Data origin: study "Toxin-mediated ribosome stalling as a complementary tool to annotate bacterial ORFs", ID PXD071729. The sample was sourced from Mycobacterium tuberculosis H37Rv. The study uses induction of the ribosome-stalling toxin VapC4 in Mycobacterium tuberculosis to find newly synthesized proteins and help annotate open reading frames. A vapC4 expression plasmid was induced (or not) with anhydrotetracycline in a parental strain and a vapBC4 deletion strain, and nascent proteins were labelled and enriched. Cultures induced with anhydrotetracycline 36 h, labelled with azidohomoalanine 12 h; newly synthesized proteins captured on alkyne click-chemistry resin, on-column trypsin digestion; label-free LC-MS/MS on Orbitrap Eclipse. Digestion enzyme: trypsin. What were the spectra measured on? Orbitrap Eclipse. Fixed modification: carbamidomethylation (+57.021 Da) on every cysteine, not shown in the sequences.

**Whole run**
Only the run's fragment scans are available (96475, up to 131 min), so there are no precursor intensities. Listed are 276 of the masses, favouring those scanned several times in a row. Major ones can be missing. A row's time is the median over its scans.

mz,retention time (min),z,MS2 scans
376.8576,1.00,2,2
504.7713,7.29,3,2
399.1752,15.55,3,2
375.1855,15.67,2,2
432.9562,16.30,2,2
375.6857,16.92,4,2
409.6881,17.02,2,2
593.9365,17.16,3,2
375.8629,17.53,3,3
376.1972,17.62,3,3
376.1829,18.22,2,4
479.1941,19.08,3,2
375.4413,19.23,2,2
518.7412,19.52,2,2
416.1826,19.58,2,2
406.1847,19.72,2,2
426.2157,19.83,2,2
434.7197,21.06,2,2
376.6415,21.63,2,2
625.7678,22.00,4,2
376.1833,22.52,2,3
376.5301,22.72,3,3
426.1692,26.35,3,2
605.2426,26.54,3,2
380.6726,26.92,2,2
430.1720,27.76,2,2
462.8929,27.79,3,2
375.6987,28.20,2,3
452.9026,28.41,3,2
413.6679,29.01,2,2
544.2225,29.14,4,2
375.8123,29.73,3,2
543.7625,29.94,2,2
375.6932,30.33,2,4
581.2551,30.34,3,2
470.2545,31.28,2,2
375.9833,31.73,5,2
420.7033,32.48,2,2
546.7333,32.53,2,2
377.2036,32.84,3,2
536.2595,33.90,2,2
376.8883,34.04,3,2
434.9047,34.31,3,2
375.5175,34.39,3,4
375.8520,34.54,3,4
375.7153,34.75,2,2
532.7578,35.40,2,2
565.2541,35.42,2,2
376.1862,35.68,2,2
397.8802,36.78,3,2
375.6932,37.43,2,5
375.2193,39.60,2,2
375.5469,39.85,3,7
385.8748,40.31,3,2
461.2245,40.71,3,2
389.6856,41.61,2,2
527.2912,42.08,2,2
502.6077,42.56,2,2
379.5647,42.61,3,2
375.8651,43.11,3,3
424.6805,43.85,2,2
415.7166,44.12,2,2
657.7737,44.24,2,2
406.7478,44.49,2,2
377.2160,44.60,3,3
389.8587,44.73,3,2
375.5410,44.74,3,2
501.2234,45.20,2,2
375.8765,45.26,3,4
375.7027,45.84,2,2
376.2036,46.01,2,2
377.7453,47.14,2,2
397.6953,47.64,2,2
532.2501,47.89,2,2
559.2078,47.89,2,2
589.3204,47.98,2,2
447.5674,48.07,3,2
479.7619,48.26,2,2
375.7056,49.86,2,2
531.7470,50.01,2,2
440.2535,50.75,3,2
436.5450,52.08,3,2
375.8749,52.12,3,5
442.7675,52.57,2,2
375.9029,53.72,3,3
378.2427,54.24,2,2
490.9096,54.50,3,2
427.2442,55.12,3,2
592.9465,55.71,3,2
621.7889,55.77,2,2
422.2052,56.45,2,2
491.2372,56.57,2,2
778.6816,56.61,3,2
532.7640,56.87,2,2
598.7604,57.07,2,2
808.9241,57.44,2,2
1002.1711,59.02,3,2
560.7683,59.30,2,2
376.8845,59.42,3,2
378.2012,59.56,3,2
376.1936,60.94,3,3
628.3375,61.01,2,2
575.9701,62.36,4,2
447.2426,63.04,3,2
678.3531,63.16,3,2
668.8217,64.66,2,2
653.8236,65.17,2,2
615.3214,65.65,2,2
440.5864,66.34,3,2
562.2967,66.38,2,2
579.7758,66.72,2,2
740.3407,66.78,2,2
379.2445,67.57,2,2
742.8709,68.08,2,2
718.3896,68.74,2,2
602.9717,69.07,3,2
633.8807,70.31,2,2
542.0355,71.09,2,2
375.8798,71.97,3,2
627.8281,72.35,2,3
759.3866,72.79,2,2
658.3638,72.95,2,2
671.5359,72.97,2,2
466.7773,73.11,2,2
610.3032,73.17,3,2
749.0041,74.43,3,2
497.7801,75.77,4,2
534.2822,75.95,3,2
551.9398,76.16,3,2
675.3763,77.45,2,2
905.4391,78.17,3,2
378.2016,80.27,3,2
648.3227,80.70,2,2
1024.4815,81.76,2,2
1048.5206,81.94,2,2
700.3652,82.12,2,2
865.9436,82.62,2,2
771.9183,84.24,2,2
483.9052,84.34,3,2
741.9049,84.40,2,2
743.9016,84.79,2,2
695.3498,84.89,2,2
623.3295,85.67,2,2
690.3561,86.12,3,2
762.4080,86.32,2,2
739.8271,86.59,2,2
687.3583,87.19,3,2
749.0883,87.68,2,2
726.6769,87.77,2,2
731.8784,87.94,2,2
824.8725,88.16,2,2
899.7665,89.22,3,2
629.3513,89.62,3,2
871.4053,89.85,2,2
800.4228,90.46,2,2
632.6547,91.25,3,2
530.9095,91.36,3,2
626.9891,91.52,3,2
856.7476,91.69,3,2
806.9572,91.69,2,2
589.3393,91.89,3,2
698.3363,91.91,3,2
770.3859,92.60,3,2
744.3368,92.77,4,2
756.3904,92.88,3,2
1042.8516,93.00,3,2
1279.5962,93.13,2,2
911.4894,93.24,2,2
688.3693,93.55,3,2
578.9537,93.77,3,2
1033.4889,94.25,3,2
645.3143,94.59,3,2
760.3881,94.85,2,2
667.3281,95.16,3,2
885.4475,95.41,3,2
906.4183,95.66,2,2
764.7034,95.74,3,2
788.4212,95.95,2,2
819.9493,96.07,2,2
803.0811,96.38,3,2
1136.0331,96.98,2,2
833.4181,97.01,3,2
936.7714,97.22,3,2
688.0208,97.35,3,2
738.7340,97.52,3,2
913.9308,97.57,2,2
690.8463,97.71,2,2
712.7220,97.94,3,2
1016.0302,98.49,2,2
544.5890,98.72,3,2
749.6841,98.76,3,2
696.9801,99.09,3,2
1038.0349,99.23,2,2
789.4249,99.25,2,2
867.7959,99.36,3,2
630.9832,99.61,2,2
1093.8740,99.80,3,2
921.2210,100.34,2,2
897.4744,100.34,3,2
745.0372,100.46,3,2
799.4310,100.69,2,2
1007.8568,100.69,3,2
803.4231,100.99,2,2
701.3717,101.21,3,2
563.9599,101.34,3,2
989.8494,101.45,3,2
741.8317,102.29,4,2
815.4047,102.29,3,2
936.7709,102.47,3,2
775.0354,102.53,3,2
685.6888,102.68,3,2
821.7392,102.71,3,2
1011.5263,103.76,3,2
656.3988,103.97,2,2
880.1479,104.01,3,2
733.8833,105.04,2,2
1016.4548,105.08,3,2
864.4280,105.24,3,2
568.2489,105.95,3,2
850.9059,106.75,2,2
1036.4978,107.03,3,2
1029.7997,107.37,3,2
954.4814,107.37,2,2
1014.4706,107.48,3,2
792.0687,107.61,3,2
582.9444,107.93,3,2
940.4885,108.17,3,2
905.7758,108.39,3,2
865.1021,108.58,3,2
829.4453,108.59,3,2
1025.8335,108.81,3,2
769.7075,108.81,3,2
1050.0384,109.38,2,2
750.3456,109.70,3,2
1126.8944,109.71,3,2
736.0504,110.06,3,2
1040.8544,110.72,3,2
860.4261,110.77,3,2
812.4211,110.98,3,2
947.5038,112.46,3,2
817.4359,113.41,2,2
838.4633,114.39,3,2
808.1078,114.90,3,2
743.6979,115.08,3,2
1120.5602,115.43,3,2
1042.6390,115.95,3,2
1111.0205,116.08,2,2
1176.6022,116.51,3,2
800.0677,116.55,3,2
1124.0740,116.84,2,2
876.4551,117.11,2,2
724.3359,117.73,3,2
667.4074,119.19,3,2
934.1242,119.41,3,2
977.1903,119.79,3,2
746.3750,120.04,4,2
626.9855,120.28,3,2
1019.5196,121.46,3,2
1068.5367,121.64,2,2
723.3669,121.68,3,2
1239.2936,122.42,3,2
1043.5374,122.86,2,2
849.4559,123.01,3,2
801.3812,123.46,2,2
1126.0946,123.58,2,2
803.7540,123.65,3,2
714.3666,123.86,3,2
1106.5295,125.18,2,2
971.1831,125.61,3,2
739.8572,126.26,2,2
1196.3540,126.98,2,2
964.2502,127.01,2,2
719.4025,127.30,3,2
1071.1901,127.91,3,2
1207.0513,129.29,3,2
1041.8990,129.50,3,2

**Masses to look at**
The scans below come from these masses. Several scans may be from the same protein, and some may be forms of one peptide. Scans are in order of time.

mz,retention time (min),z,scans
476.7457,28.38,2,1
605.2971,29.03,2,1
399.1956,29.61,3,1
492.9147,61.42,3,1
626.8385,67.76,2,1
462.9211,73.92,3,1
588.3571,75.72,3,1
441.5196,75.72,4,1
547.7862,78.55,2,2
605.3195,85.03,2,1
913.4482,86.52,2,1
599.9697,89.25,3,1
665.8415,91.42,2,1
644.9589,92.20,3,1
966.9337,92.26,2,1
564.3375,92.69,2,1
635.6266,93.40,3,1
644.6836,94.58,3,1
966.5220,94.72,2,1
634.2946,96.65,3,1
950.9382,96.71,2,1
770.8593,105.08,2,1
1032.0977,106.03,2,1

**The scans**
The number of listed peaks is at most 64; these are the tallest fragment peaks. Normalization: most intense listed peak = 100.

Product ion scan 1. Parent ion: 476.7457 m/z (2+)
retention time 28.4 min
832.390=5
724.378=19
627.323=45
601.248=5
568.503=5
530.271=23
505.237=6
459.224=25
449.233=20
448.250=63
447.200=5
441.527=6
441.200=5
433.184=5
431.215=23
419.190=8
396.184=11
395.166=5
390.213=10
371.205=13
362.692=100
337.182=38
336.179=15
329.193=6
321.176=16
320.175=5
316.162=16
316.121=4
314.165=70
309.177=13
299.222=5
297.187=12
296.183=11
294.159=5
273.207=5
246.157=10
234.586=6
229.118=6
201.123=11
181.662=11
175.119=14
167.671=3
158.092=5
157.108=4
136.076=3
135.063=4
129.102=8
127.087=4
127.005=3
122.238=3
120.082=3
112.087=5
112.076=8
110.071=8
Shortlist: {"VEPPGGSPGR": "98%"}
Source protein: Probable CoA-transferase Rv1866 (Rv1866, P95149)
Peak identities: y1 at 175.119, y3 at 329.193, y6 at 530.271, y7 at 627.323, y7^2+ at 314.165, y8 at 724.378, y8^2+ at 362.692, b2 at 229.118, y1-H2O at 157.108, y1-NH3 at 158.092, a2 at 201.123, imm(R-NH3) at 112.087

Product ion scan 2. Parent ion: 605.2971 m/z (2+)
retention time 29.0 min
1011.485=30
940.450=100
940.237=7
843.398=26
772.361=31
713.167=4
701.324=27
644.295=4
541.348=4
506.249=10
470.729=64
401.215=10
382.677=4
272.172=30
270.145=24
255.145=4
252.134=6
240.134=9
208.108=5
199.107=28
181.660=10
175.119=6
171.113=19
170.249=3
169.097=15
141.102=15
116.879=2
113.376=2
Shortlist: {"TPAPAAGQDEPR": "99%"}
Source protein: Probable CoA-transferase Rv1866 (Rv1866, P95149)
Peak identities: y1 at 175.119, y2 at 272.172, y3 at 401.215, y5 at 644.295, y6 at 701.324, y7 at 772.361, y8 at 843.398, y9 at 940.450, y9^2+ at 470.729, y10 at 1011.485, y10^2+ at 506.249, b2 at 199.107, b3 at 270.145, y2-NH3 at 255.145, b3-H2O at 252.134, a2 at 171.113, PA-CO internal at 141.102, PA internal at 169.097, APA internal at 240.134

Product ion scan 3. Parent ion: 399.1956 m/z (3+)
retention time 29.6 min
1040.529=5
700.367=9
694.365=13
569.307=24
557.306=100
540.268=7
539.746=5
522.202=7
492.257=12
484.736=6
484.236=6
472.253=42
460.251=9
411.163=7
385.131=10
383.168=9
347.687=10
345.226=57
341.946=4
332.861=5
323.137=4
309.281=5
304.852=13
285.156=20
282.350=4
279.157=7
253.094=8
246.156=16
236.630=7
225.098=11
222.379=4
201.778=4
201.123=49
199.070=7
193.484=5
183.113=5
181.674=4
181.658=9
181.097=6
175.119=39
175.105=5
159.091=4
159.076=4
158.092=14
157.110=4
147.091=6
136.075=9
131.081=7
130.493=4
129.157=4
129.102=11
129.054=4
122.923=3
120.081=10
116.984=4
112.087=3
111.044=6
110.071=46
Shortlist: {"VESADHPDGLR": "99%"}
Source protein: Probable CoA-transferase Rv1866 (Rv1866, P95149)
Peak identities: y1 at 175.119, y3 at 345.226, y4 at 460.251, y5 at 557.306, y5^2+ at 279.157, y6 at 694.365, y6^2+ at 347.687, y9^2+ at 484.236, y1-H2O at 157.110, y1-NH3 at 158.092, y10-H2O^2+ at 539.746, a2 at 201.123, SA-CO internal at 131.081, SA internal at 159.076, DH-CO internal at 225.098, DH internal at 253.094, SADH internal at 411.163, imm(H) at 110.071, imm(R-NH3) at 112.087, y9^2+ isotope at 484.736

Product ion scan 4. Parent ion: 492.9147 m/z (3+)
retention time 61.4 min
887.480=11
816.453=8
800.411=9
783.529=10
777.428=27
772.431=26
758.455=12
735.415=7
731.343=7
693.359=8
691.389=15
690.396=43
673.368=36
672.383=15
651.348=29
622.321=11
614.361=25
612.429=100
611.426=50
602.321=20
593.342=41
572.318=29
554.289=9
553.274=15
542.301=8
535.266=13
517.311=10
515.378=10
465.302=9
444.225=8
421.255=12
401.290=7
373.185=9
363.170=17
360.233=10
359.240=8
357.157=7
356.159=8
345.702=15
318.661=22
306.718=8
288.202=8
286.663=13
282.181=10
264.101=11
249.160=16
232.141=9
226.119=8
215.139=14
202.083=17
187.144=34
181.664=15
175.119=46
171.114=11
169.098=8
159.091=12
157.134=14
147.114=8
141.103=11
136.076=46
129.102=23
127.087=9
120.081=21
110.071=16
Shortlist: {"GGHSTLM[Oxidation]SPTAFVR": "90%"}
Source protein: Acyl-AMP synthetase (fadD31, I6Y7V6)
Peak identities: y1 at 175.119, y3 at 421.255, y5 at 593.342, y6 at 690.396, y6^2+ at 345.702, y7 at 777.428, b6 at 553.274, y6-H2O at 672.383, y6-NH3 at 673.368, b6-H2O at 535.266, imm(H) at 110.071, imm(F) at 120.081

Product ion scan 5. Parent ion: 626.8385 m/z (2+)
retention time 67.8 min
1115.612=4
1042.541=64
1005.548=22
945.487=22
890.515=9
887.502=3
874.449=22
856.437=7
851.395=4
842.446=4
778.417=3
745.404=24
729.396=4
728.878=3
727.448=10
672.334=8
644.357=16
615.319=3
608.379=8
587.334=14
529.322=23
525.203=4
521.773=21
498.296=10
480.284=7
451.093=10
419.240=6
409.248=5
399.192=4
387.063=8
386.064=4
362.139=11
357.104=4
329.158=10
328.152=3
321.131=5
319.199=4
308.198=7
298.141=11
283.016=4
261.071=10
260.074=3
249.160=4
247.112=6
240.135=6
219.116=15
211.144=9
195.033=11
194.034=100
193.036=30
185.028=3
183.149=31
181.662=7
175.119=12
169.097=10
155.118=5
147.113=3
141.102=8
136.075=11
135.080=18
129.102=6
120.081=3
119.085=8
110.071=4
Shortlist: {"PLPAETGPAPFR": "99%"}
Source protein: Probable CoA-transferase Rv1866 (Rv1866, P95149)
Peak identities: y1 at 175.119, y3 at 419.240, y5 at 587.334, y6 at 644.357, y7 at 745.404, y8 at 874.449, y9 at 945.487, y10 at 1042.541, y10^2+ at 521.773, b2 at 211.144, b3 at 308.198, y8-H2O at 856.437, a2 at 183.149, PAE internal at 298.141, PAET internal at 399.192, imm(F) at 120.081

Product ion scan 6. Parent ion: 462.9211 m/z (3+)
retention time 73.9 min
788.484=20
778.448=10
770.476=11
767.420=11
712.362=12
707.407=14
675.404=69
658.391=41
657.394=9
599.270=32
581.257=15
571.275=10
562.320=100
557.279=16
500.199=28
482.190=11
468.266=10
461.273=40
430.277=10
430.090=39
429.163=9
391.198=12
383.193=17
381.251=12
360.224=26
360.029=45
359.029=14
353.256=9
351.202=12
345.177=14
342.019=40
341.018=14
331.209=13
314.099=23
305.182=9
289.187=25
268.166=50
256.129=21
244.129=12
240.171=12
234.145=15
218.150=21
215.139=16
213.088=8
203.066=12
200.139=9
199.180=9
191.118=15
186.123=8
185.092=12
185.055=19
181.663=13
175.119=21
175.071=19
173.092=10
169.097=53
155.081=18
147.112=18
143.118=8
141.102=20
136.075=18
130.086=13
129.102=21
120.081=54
Shortlist: {"DSEPAVILTTAAAK": "99%"}
Source protein: Acyl-AMP synthetase (fadD31, I6Y7V6)
Peak identities: y1 at 147.112, y2 at 218.150, y3 at 289.187, y4 at 360.224, y5 at 461.273, y6 at 562.320, y7 at 675.404, y8 at 788.484, b2 at 203.066, b4 at 429.163, b5 at 500.199, b6 at 599.270, y1-H2O at 129.102, y1-NH3 at 130.086, y2-H2O at 200.139, y7-H2O at 657.394, y8-H2O at 770.476, b2-H2O at 185.055, b3-H2O at 314.099, b5-H2O at 482.190, b6-H2O at 581.257, a2 at 175.071, a6 at 571.275, PA-CO internal at 141.102, TA-H2O internal at 155.081, PA internal at 169.097, TA internal at 173.092, LT internal at 215.139, TAA internal at 244.129, PAV internal at 268.166, TTAA internal at 345.177, PAVI internal at 381.251

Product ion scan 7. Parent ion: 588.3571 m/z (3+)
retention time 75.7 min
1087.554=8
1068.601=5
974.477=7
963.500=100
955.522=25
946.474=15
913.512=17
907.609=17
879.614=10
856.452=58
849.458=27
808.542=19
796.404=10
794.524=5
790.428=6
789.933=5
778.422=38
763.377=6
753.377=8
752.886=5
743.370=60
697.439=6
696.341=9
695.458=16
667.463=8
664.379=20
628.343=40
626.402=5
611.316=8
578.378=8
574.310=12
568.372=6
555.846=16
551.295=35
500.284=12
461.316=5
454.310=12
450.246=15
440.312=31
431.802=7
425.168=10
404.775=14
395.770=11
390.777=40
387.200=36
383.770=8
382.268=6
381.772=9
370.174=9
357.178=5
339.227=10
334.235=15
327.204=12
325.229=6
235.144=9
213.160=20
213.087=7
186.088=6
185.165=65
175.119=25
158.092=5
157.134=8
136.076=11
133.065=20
Shortlist: {"LRKPTVLVIDQIPDR": "99%"}
Source protein: Acyl-AMP synthetase (fadD31, I6Y7V6)
Peak identities: y1 at 175.119, y3 at 387.200, y4 at 500.284, y5 at 628.343, y6 at 743.370, y7 at 856.452, y8 at 955.522, y9 at 1068.601, b6 at 695.458, b7 at 808.542, b7^2+ at 404.775, b8 at 907.609, b8^2+ at 454.310, y1-NH3 at 158.092, y3-NH3 at 370.174, y5-NH3 at 611.316, b5-H2O at 578.378, b6-H2O^2+ at 339.227, b7-H2O^2+ at 395.770, a6 at 667.463, a8 at 879.614, IDQ internal at 357.178
Likely co-fragmented peptide: VINANLTGAFR (2+), giving b2 at 213.160, b3 at 327.204, y4 at 450.246, y5 at 551.295, y6 at 664.379, y7 at 778.422, y8 at 849.458, y9 at 963.500

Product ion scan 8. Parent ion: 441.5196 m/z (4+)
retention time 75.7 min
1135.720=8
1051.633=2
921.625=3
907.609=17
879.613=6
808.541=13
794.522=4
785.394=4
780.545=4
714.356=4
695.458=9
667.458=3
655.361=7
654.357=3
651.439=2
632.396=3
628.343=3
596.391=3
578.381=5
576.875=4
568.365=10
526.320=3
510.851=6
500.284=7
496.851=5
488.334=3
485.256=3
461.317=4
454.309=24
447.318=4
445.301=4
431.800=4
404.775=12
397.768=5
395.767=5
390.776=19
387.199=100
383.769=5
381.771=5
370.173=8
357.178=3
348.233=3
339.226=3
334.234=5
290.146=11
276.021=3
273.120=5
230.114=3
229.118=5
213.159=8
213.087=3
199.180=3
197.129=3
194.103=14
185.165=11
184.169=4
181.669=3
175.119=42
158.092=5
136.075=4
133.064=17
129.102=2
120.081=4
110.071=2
Same neutral mass as scan 7, at another charge and at about the same time. Recurring here: scan 7's b7, b7^2+, b8, b8^2+, y1, y3, y4 and y5.
Shortlist: {"LRKPTVLVIDQIPDR": "99%"}
Source protein: Acyl-AMP synthetase (fadD31, I6Y7V6)
Peak identities: y1 at 175.119, y2 at 290.146, y3 at 387.199, y3^2+ at 194.103, y4 at 500.284, y5 at 628.343, b5 at 596.391, b6 at 695.458, b6^2+ at 348.233, b7 at 808.541, b7^2+ at 404.775, b8 at 907.609, b8^2+ at 454.309, b9^2+ at 510.851, b10 at 1135.720, b10^2+ at 568.365, b11^2+ at 632.396, y1-NH3 at 158.092, y2-NH3 at 273.120, y3-NH3 at 370.173, b5-H2O at 578.381, b6-H2O^2+ at 339.226, b7-H2O^2+ at 395.767, b8-H2O^2+ at 445.301, a6 at 667.458, a7 at 780.545, a8 at 879.613, VL-CO internal at 185.165, PD internal at 213.087, VL internal at 213.159, ID internal at 229.118, IDQ internal at 357.178

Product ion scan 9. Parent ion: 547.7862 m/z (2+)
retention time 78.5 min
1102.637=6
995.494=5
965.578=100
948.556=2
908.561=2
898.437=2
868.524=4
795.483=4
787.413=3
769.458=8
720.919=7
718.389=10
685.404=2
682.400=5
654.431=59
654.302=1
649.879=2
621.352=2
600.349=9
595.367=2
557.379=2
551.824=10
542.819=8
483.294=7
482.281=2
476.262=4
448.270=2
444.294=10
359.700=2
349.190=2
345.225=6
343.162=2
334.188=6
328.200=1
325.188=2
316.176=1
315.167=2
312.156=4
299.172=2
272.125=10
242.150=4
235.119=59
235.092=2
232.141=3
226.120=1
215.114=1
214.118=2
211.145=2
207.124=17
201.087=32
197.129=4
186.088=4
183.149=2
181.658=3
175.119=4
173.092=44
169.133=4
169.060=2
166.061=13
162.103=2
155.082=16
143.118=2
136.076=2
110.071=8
Shortlist: {"VGGYPFEGLR": "90%"}
Source protein: Probable CoA-transferase Rv1866 (Rv1866, P95149)
Peak identities: y1 at 175.119, y3 at 345.225, y6 at 718.389, y6^2+ at 359.700, y9 at 995.494, b3 at 214.118, y3-NH3 at 328.200, imm(Y) at 136.076
Likely co-fragmented peptide: AEAAVPHPVDPIVLGR (3+), giving b2 at 201.087, y2 at 232.141, b3 at 272.125, b4 at 343.162, y4 at 444.294, y5 at 557.379, y6 at 654.431, y7 at 769.458, y8 at 868.524, y9 at 965.578, y10 at 1102.637

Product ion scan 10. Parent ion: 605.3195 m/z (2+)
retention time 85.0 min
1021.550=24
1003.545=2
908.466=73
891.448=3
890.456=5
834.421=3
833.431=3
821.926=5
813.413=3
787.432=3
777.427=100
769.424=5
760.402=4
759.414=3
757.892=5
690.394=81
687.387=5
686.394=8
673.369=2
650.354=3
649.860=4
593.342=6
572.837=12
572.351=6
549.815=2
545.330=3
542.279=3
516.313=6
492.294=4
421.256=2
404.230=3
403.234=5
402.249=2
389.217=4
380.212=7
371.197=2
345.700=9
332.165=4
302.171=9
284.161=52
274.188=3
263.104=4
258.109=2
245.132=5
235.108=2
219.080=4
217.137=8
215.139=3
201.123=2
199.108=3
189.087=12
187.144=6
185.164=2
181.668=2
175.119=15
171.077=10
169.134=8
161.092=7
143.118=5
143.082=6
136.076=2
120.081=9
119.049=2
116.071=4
Against scan 4, this peptide measures about 267.10 Da lighter. Recurring here: scan 4's y1, y3, y5, y6, y6^2+ and y7.
Shortlist: {"STLMSPTAFVR": "99%"}
Source protein: Acyl-AMP synthetase (fadD31, I6Y7V6)
Peak identities: y1 at 175.119, y2 at 274.188, y3 at 421.256, y4 at 492.294, y5 at 593.342, y6 at 690.394, y6^2+ at 345.700, y7 at 777.427, y7^2+ at 389.217, y8 at 908.466, y9 at 1021.550, b2 at 189.087, b3 at 302.171, y3-NH3 at 404.230, y6-NH3 at 673.369, y7-H2O at 759.414, y7-NH3 at 760.402, y7-H2O^2+ at 380.212, y8-H2O at 890.456, y8-NH3 at 891.448, y9-H2O at 1003.545, b2-H2O at 171.077, b3-H2O at 284.161, a2 at 161.092, TL-CO internal at 187.144, PT internal at 199.108, TL internal at 215.139, LM-CO internal at 217.137, MS internal at 219.080, LM internal at 245.132, LMS internal at 332.165, imm(F) at 120.081

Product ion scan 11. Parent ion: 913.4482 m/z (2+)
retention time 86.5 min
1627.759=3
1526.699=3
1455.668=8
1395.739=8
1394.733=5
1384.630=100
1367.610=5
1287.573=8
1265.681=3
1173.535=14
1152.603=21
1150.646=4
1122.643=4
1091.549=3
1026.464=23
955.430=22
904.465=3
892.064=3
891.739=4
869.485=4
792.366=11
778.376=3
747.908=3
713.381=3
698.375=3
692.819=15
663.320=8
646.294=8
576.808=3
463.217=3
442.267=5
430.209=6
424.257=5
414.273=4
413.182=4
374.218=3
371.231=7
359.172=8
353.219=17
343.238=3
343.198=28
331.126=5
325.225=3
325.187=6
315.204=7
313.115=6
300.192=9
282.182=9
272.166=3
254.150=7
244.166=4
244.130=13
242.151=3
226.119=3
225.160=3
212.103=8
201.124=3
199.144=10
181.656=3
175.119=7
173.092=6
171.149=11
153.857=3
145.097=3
Shortlist: {"VVTAAPNFAYEW[Dioxidation]AAQR": "85%", "anything else": "15%"}
Source protein: Acyl-AMP synthetase (fadD31, I6Y7V6)
Peak identities: y1 at 175.119, y3 at 374.218, y5 at 663.320, y6 at 792.366, y7 at 955.430, y8 at 1026.464, y9 at 1173.535, y10 at 1287.573, y11 at 1384.630, y11^2+ at 692.819, y12 at 1455.668, y13 at 1526.699, y14 at 1627.759, b2 at 199.144, b3 at 300.192, b4 at 371.231, b5 at 442.267, y5-NH3 at 646.294, y11-NH3 at 1367.610, b3-H2O at 282.182, b4-H2O at 353.219, b5-H2O at 424.257, a2 at 171.149, a4 at 343.238, a5 at 414.273, TA-CO internal at 145.097, TA internal at 173.092, VT internal at 201.124, PN internal at 212.103, TAA-H2O internal at 226.119, TAA internal at 244.130, VTAA internal at 343.198, PNF internal at 359.172, APNF internal at 430.209

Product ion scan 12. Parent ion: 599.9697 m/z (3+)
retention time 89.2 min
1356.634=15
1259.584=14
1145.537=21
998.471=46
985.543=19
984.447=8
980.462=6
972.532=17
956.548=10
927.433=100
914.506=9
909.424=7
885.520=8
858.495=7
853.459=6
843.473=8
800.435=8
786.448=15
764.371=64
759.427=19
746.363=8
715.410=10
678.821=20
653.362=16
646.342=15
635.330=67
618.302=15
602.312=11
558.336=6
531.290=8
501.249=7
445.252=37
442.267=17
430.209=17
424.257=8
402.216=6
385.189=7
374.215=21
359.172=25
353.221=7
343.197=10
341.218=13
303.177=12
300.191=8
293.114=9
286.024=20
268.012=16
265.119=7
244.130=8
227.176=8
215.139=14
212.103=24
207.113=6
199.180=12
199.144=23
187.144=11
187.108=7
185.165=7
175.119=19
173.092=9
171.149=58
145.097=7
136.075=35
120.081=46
Against scan 11, the neutral mass is about 27.99 Da lighter. The peaks in common include scan 11's b2, b3, b5, y1 and y3. Shifted by that mass: scan 11's y5 to 635.330, y6 to 764.371, y7 to 927.433, y8 to 998.471, y9 to 1145.537.
Shortlist: {"VVTAAPNFAYEW[Trp->Kynurenin]AAQR": "90%"}
Source protein: Acyl-AMP synthetase (fadD31, I6Y7V6)
Peak identities: y1 at 175.119, y2 at 303.177, y3 at 374.215, y4 at 445.252, y5 at 635.330, y6 at 764.371, y7 at 927.433, y8 at 998.471, y9 at 1145.537, y10 at 1259.584, y11 at 1356.634, y11^2+ at 678.821, b2 at 199.144, b3 at 300.191, b5 at 442.267, b7 at 653.362, b8 at 800.435, y5-NH3 at 618.302, y6-H2O at 746.363, y7-H2O at 909.424, y8-H2O at 980.462, b4-H2O at 353.221, b5-H2O at 424.257, b9-H2O at 853.459, a2 at 171.149, TA-CO internal at 145.097, TA internal at 173.092, PN internal at 212.103, TAA internal at 244.130, YE-CO internal at 265.119, YE internal at 293.114, VTAA internal at 343.197, PNF internal at 359.172, APNF internal at 430.209, imm(F) at 120.081, imm(Y) at 136.075

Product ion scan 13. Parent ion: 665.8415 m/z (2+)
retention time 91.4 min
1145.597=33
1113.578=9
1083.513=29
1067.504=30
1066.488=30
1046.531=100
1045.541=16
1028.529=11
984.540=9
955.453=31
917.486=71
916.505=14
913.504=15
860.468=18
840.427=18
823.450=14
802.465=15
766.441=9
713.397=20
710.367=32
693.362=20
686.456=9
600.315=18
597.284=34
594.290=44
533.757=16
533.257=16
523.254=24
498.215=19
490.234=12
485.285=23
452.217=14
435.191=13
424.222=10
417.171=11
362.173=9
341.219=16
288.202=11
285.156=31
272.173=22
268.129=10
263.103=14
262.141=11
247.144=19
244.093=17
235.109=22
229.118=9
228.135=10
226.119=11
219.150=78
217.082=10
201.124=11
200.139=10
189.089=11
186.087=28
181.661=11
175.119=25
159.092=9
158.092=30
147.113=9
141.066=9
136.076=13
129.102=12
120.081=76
Shortlist: {"NAVEGFLN[Deamidated]NVPR": "95%"}
Source protein: Acyl-AMP synthetase (fadD31, I6Y7V6)
Peak identities: y1 at 175.119, y2 at 272.173, y4 at 485.285, y5 at 600.315, y6 at 713.397, y7 at 860.468, y8 at 917.486, y9 at 1046.531, y10 at 1145.597, b2 at 186.087, b3 at 285.156, b3-NH3 at 268.129, a2 at 158.092, FLN[Deamidated]N internal at 490.234, imm(F) at 120.081

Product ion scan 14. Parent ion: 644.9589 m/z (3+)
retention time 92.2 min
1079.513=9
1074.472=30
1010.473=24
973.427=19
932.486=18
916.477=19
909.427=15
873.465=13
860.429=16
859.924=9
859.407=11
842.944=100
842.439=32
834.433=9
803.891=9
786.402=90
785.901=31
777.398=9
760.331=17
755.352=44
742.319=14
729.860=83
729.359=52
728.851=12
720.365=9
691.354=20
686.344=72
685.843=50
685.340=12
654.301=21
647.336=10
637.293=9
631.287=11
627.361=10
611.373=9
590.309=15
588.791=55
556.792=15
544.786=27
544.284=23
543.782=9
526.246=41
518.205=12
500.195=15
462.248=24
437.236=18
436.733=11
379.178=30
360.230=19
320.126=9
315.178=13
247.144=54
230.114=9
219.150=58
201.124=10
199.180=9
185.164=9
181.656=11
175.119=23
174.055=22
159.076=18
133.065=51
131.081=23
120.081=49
Shortlist: {"SAAGCALEVTW[Dioxidation]TQFGM[Oxidation]R": "90%"}
Source protein: Acyl-AMP synthetase (fadD31, I6Y7V6)
Peak identities: y1 at 175.119, y3 at 379.178, y4 at 526.246, y5 at 654.301, y6 at 755.352, y7 at 973.427, y8 at 1074.472, b2 at 159.076, b3 at 230.114, b6 at 518.205, b7 at 631.287, b8 at 760.331, b9 at 859.407, y3-CH4SO at 315.178, y4-CH4SO at 462.248, y5-CH4SO at 590.309, y6-CH4SO at 691.354, y7-CH4SO at 909.427, y8-CH4SO at 1010.473, b6-H2O at 500.195, b8-H2O at 742.319, a2 at 131.081, imm(F) at 120.081

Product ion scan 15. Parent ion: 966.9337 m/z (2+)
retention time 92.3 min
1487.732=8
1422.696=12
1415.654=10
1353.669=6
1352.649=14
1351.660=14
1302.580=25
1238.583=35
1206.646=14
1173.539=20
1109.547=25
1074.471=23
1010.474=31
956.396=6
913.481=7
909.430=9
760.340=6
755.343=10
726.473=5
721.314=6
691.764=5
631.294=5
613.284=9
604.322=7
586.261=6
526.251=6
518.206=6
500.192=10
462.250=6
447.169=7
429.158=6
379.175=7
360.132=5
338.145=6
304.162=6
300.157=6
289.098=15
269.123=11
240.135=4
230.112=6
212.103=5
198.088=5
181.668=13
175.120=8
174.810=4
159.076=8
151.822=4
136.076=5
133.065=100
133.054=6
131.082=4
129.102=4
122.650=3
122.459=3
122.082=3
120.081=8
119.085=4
Same neutral mass as scan 14, at another charge and at about the same time. The peaks in common include scan 14's b6, b7, b8, y1, y3, y4, y6 and y8.
Shortlist: {"SAAGCALEVTW[Dioxidation]TQFGM[Oxidation]R": "90%"}
Source protein: Acyl-AMP synthetase (fadD31, I6Y7V6)
Peak identities: y1 at 175.120, y3 at 379.175, y4 at 526.251, y6 at 755.343, y8 at 1074.471, y9 at 1173.539, y10 at 1302.580, y11 at 1415.654, b2 at 159.076, b3 at 230.112, b5 at 447.169, b6 at 518.206, b7 at 631.294, b8 at 760.340, y4-CH4SO at 462.250, y7-CH4SO at 909.430, y7-NH3 at 956.396, y8-CH4SO at 1010.474, y9-CH4SO at 1109.547, y10-CH4SO at 1238.583, y11-CH4SO at 1351.660, b3-H2O at 212.103, b4-H2O at 269.123, b5-H2O at 429.158, b6-H2O at 500.192, b7-H2O at 613.284, a2 at 131.082, AGC internal at 289.098, AAGC internal at 360.132, imm(F) at 120.081

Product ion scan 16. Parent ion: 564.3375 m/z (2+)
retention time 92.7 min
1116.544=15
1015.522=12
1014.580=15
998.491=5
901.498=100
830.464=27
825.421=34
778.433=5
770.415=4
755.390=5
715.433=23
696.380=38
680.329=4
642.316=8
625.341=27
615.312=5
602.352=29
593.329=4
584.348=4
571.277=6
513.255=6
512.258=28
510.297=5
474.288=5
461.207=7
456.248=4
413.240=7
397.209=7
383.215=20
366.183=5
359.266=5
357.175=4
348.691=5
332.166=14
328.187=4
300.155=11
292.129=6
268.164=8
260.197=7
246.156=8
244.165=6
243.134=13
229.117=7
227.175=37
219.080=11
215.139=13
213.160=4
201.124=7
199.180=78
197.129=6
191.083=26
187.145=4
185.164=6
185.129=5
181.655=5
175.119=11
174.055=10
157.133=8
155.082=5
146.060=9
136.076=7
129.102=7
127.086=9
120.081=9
Shortlist: {"LLADLGADVLK": "99%"}
Source protein: Probable CoA-transferase Rv1866 (Rv1866, P95149)
Peak identities: y2 at 260.197, y3 at 359.266, y4 at 474.288, y6 at 602.352, y7 at 715.433, y8 at 830.464, y9 at 901.498, y10 at 1014.580, b2 at 227.175, b4 at 413.240, y1-H2O at 129.102, a2 at 199.180, LA-CO internal at 157.133, LA internal at 185.129, VL-CO internal at 185.164, DL-CO internal at 201.124, VL internal at 213.160, DL internal at 229.117, LAD internal at 300.155, DVL internal at 328.187, ADLG internal at 357.175

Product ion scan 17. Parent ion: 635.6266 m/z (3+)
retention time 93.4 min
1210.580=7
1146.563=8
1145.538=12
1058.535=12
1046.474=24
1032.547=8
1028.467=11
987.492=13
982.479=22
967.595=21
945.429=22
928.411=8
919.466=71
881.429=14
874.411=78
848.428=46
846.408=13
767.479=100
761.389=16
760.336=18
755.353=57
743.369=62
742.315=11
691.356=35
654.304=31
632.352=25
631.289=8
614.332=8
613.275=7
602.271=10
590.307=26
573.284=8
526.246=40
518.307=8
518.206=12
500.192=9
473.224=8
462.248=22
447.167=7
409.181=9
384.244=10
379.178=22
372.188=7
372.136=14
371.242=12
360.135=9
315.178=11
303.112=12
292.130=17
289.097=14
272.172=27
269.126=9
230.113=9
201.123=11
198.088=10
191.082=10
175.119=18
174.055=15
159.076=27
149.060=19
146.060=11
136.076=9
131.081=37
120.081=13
Against scan 15, the neutral mass is about 27.99 Da lighter. The peaks in common include that scan's b5, b6, b7, b8, y1, y3, y4 and y6. Moved by the same mass: that scan's y8 to 1046.474, y9 to 1145.538.
Shortlist: {"SAAGCALEVTW[Trp->Kynurenin]TQFGM[Oxidation]R": "90%"}
Source protein: Acyl-AMP synthetase (fadD31, I6Y7V6)
Peak identities: y1 at 175.119, y3 at 379.178, y4 at 526.246, y5 at 654.304, y6 at 755.353, y7 at 945.429, y7^2+ at 473.224, y8 at 1046.474, y9 at 1145.538, y9^2+ at 573.284, b2 at 159.076, b3 at 230.113, b5 at 447.167, b6 at 518.206, b7 at 631.289, b8 at 760.336, y3-CH4SO at 315.178, y4-CH4SO at 462.248, y5-CH4SO at 590.307, y6-CH4SO at 691.356, y7-CH4SO at 881.429, y7-NH3 at 928.411, y8-CH4SO at 982.479, y8-H2O at 1028.467, b4-H2O at 269.126, b6-H2O at 500.192, b7-H2O at 613.275, b8-H2O at 742.315, a2 at 131.081, AGC internal at 289.097, AAGC internal at 360.135, imm(F) at 120.081

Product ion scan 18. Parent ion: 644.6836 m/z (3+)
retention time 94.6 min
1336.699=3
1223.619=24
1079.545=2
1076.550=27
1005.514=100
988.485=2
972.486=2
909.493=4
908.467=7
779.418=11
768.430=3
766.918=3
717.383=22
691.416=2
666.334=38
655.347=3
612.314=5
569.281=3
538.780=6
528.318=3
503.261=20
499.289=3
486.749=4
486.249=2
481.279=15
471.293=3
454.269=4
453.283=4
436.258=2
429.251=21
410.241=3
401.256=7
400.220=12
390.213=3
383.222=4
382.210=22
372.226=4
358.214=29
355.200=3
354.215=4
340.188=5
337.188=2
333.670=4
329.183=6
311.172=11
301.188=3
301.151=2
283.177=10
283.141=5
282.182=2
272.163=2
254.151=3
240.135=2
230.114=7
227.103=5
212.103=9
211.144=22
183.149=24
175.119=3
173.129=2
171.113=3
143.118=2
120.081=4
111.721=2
Shortlist: {"AGTVAVPLFAPELPGHAER": "99%"}
Source protein: Acyl-AMP synthetase (fadD31, I6Y7V6)
Peak identities: y1 at 175.119, y5 at 569.281, y6 at 666.334, y6^2+ at 333.670, y7 at 779.418, y7^2+ at 390.213, y8 at 908.467, y9 at 1005.514, y9^2+ at 503.261, y10 at 1076.550, y10^2+ at 538.780, y11 at 1223.619, y11^2+ at 612.314, y12 at 1336.699, y13^2+ at 717.383, y14^2+ at 766.918, b3 at 230.114, b4 at 329.183, b5 at 400.220, b6 at 499.289, y9-NH3 at 988.485, b3-H2O at 212.103, b4-H2O at 311.172, b5-H2O at 382.210, b6-H2O at 481.279, b8-H2O at 691.416, a4 at 301.188, a5 at 372.226, a6 at 471.293, VA-CO internal at 143.118, VA internal at 171.113, PL-CO internal at 183.149, PL internal at 211.144, PE internal at 227.103, TVA-H2O internal at 254.151, TVA internal at 272.163, PEL internal at 340.188, PLF internal at 358.214, PLFA internal at 429.251, PLFAPE internal at 655.347, imm(F) at 120.081

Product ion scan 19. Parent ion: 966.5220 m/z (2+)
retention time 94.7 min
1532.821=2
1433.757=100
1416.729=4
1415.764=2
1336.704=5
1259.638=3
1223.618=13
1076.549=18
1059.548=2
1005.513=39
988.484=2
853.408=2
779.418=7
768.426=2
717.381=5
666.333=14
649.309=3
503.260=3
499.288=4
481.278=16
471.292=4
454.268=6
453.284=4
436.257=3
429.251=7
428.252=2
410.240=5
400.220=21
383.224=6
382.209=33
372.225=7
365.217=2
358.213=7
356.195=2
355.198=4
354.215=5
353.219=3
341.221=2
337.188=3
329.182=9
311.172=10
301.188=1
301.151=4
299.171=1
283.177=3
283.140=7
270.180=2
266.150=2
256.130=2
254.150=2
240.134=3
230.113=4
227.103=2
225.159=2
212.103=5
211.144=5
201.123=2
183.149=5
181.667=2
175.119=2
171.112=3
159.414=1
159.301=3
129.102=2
The same neutral mass as scan 18, in a different charge state and at about the same time. Recurring here: scan 18's y6, y7, y9, y9^2+, y10, y11, y12 and y13^2+.
Shortlist: {"AGTVAVPLFAPELPGHAER": "99%"}
Source protein: Acyl-AMP synthetase (fadD31, I6Y7V6)
Peak identities: y1 at 175.119, y6 at 666.333, y7 at 779.418, y9 at 1005.513, y9^2+ at 503.260, y10 at 1076.549, y11 at 1223.618, y12 at 1336.704, y13 at 1433.757, y13^2+ at 717.381, y14 at 1532.821, b3 at 230.113, b4 at 329.182, b5 at 400.220, b6 at 499.288, y6-NH3 at 649.309, y9-NH3 at 988.484, y13-NH3 at 1416.729, b3-H2O at 212.103, b4-H2O at 311.172, b5-H2O at 382.209, b6-H2O at 481.278, a4 at 301.188, a5 at 372.225, a6 at 471.292, VA internal at 171.112, PL-CO internal at 183.149, TV internal at 201.123, PL internal at 211.144, PE internal at 227.103, VAV internal at 270.180, PLF internal at 358.213, PLFA internal at 429.251

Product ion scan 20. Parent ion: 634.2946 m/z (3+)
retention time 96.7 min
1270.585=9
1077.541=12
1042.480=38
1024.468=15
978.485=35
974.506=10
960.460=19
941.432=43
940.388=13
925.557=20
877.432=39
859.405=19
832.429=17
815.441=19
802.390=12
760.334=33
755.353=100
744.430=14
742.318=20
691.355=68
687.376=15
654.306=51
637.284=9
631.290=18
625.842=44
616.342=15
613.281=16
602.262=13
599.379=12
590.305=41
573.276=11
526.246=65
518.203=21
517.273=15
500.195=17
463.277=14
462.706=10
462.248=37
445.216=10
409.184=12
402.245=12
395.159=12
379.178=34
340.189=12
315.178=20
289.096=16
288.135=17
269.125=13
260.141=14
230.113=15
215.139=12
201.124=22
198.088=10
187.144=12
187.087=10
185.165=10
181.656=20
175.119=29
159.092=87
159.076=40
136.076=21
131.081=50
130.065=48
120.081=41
Compared with scan 17, this peptide measures about 4.00 Da lighter. Recurring here: scan 17's b6, b7, b8, y1, y3, y4, y5 and y6. Shifted by that mass: that scan's y7 to 941.432, y8 to 1042.480.
Shortlist: {"SAAGCALEVTWTQFGM[Oxidation]R": "99%"}
Source protein: Acyl-AMP synthetase (fadD31, I6Y7V6)
Peak identities: y1 at 175.119, y3 at 379.178, y4 at 526.246, y5 at 654.306, y6 at 755.353, y7 at 941.432, y8 at 1042.480, y10 at 1270.585, b2 at 159.076, b3 at 230.113, b6 at 518.203, b7 at 631.290, b8 at 760.334, b9 at 859.405, b10 at 960.460, y3-CH4SO at 315.178, y4-CH4SO at 462.248, y5-CH4SO at 590.305, y5-NH3 at 637.284, y6-CH4SO at 691.355, y7-CH4SO at 877.432, y7-NH3^2+ at 462.706, y8-CH4SO at 978.485, y8-H2O at 1024.468, b4-H2O at 269.125, b6-H2O at 500.195, b7-H2O at 613.281, b8-H2O at 742.318, a2 at 131.081, VT internal at 201.124, TW-CO internal at 260.141, TW internal at 288.135, AGC internal at 289.096, imm(F) at 120.081, imm(W) at 159.092

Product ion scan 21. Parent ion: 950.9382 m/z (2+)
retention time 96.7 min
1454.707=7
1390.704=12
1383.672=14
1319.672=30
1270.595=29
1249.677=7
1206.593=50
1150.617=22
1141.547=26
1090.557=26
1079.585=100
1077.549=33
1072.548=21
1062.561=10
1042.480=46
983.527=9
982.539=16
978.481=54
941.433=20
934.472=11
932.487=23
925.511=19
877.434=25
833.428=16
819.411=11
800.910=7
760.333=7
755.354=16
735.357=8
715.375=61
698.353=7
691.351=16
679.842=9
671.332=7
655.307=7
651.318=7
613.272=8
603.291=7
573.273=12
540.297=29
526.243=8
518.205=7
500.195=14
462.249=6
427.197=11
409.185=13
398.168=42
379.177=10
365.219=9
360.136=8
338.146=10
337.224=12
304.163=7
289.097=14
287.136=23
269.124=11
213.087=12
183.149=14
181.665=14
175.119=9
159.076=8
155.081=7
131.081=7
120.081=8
Same neutral mass as scan 20, in a different charge state and at about the same time. The peaks in common include that scan's b8, y1, y3, y4, y6, y7, y8 and y10.
Shortlist: {"SAAGCALEVTWTQFGM[Oxidation]R": "99%"}
Source protein: Acyl-AMP synthetase (fadD31, I6Y7V6)
Peak identities: y1 at 175.119, y3 at 379.177, y4 at 526.243, y6 at 755.354, y7 at 941.433, y8 at 1042.480, y9 at 1141.547, y10 at 1270.595, y11 at 1383.672, y12 at 1454.707, b2 at 159.076, b4 at 287.136, b6 at 518.205, b8 at 760.333, y4-CH4SO at 462.249, y6-CH4SO at 691.351, y7-CH4SO at 877.434, y8-CH4SO at 978.481, y9-CH4SO at 1077.549, y10-CH4SO at 1206.593, y11-CH4SO at 1319.672, b4-H2O at 269.124, b6-H2O at 500.195, b7-H2O at 613.272, a2 at 131.081, AGC internal at 289.097, AAGC internal at 360.136, imm(F) at 120.081
Likely co-fragmented peptide: LPASGM[Oxidation]LFVGTPDGQIVAPGPLPSNQAAK (3+), giving b6 at 573.273, y7 at 715.375, b8 at 833.428, y9 at 925.511, b9 at 932.487, y10 at 982.539, y11 at 1079.585, b11 at 1090.557, y12 at 1150.617

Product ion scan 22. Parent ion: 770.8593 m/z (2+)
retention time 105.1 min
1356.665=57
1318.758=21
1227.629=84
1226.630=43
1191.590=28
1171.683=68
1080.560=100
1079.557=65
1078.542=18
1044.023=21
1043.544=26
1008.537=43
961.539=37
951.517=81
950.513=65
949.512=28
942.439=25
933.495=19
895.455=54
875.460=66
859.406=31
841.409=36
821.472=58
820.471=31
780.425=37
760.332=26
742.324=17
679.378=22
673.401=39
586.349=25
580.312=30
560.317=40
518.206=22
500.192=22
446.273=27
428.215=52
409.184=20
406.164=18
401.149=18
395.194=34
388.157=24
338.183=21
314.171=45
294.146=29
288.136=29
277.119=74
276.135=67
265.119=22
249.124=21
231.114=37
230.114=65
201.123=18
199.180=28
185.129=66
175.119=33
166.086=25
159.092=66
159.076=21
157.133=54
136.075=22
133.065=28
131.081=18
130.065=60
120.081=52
Compared with scan 21, this peptide measures about 360.16 Da lighter. Recurring here: scan 21's b2, b6 and b8. Moved by the same mass: scan 21's y4 to 166.086 (y1 here), y6 to 395.194 (y3 here).
Shortlist: {"SAAGCALEVTWTQF": "99%"}
Source protein: Acyl-AMP synthetase (fadD31, I6Y7V6)
Peak identities: y1 at 166.086, y2 at 294.146, y3 at 395.194, b2 at 159.076, b3 at 230.114, b6 at 518.206, b8 at 760.332, b9 at 859.406, y2-H2O at 276.135, y2-NH3 at 277.119, b6-H2O at 500.192, b8-H2O at 742.324, b10-H2O at 942.439, a2 at 131.081, ALE internal at 314.171, imm(F) at 120.081, imm(W) at 159.092

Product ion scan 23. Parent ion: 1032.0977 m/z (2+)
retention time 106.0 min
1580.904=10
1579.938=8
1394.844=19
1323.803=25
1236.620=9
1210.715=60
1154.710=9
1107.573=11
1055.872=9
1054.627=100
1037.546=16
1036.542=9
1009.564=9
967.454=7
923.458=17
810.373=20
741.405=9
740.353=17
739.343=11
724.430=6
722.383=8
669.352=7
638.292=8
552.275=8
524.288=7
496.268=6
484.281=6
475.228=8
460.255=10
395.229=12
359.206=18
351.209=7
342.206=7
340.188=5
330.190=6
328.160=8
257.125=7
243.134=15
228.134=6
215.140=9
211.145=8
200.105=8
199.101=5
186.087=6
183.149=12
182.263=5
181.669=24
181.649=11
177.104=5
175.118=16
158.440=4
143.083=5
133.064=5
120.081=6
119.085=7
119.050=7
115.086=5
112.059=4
Shortlist: {"ELVAAGQALGVPITAVLTPSR": "99%"}
Source protein: Probable CoA-transferase Rv1866 (Rv1866, P95149)
Peak identities: y1 at 175.118, y3 at 359.206, y4 at 460.255, y10 at 1054.627, y12 at 1210.715, y13 at 1323.803, y14 at 1394.844, y16 at 1579.938, b2 at 243.134, b3 at 342.206, b5 at 484.281, b7 at 669.352, b11 at 1009.564, b4-H2O at 395.229, b8-H2O at 722.383, a2 at 215.140, AA-CO internal at 115.086, AA internal at 143.083, PI-CO internal at 183.149, GQ internal at 186.087, QA internal at 200.105, PI internal at 211.145, AGQ internal at 257.125, AAGQ internal at 328.160

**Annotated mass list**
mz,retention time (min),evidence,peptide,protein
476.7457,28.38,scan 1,VEPPGGSPGR,Rv1866
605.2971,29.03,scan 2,TPAPAAGQDEPR,Rv1866
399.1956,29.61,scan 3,VESADHPDGLR,Rv1866
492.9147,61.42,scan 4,GGHSTLM[Oxidation]SPTAFVR,fadD31
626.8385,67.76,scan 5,PLPAETGPAPFR,Rv1866
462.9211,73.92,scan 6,DSEPAVILTTAAAK,fadD31
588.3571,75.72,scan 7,LRKPTVLVIDQIPDR,fadD31
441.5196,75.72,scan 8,LRKPTVLVIDQIPDR,fadD31
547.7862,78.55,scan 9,VGGYPFEGLR,Rv1866
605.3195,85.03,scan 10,STLMSPTAFVR,fadD31
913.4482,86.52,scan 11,VVTAAPNFAYEW[Dioxidation]AAQR,fadD31
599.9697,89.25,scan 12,VVTAAPNFAYEW[Trp->Kynurenin]AAQR,fadD31
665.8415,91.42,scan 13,NAVEGFLN[Deamidated]NVPR,fadD31
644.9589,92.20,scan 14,SAAGCALEVTW[Dioxidation]TQFGM[Oxidation]R,fadD31
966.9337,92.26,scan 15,SAAGCALEVTW[Dioxidation]TQFGM[Oxidation]R,fadD31
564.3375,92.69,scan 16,LLADLGADVLK,Rv1866
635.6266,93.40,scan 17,SAAGCALEVTW[Trp->Kynurenin]TQFGM[Oxidation]R,fadD31
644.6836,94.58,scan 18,AGTVAVPLFAPELPGHAER,fadD31
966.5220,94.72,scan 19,AGTVAVPLFAPELPGHAER,fadD31
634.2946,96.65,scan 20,SAAGCALEVTWTQFGM[Oxidation]R,fadD31
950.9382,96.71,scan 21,SAAGCALEVTWTQFGM[Oxidation]R,fadD31
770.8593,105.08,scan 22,SAAGCALEVTWTQF,fadD31
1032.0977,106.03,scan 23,ELVAAGQALGVPITAVLTPSR,Rv1866

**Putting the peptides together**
- Scans 1, 2, 3, 5, 9, 16 and 23: 7 peptides of Probable CoA-transferase Rv1866 (Rv1866, P95149). These scans cover residues 19-39, 296-316, 358-369, 384-393, 420-430 and 733-744 of its 792 residues.
- Scans 4, 6, 7, 8, 10, 11, 12, 13, 14, 15, 17, 18, 19, 20, 21 and 22: 9 peptides of Acyl-AMP synthetase (fadD31, I6Y7V6). These scans cover residues 61-77, 115-133, 140-180, 260-273 and 291-306 of its 620 residues.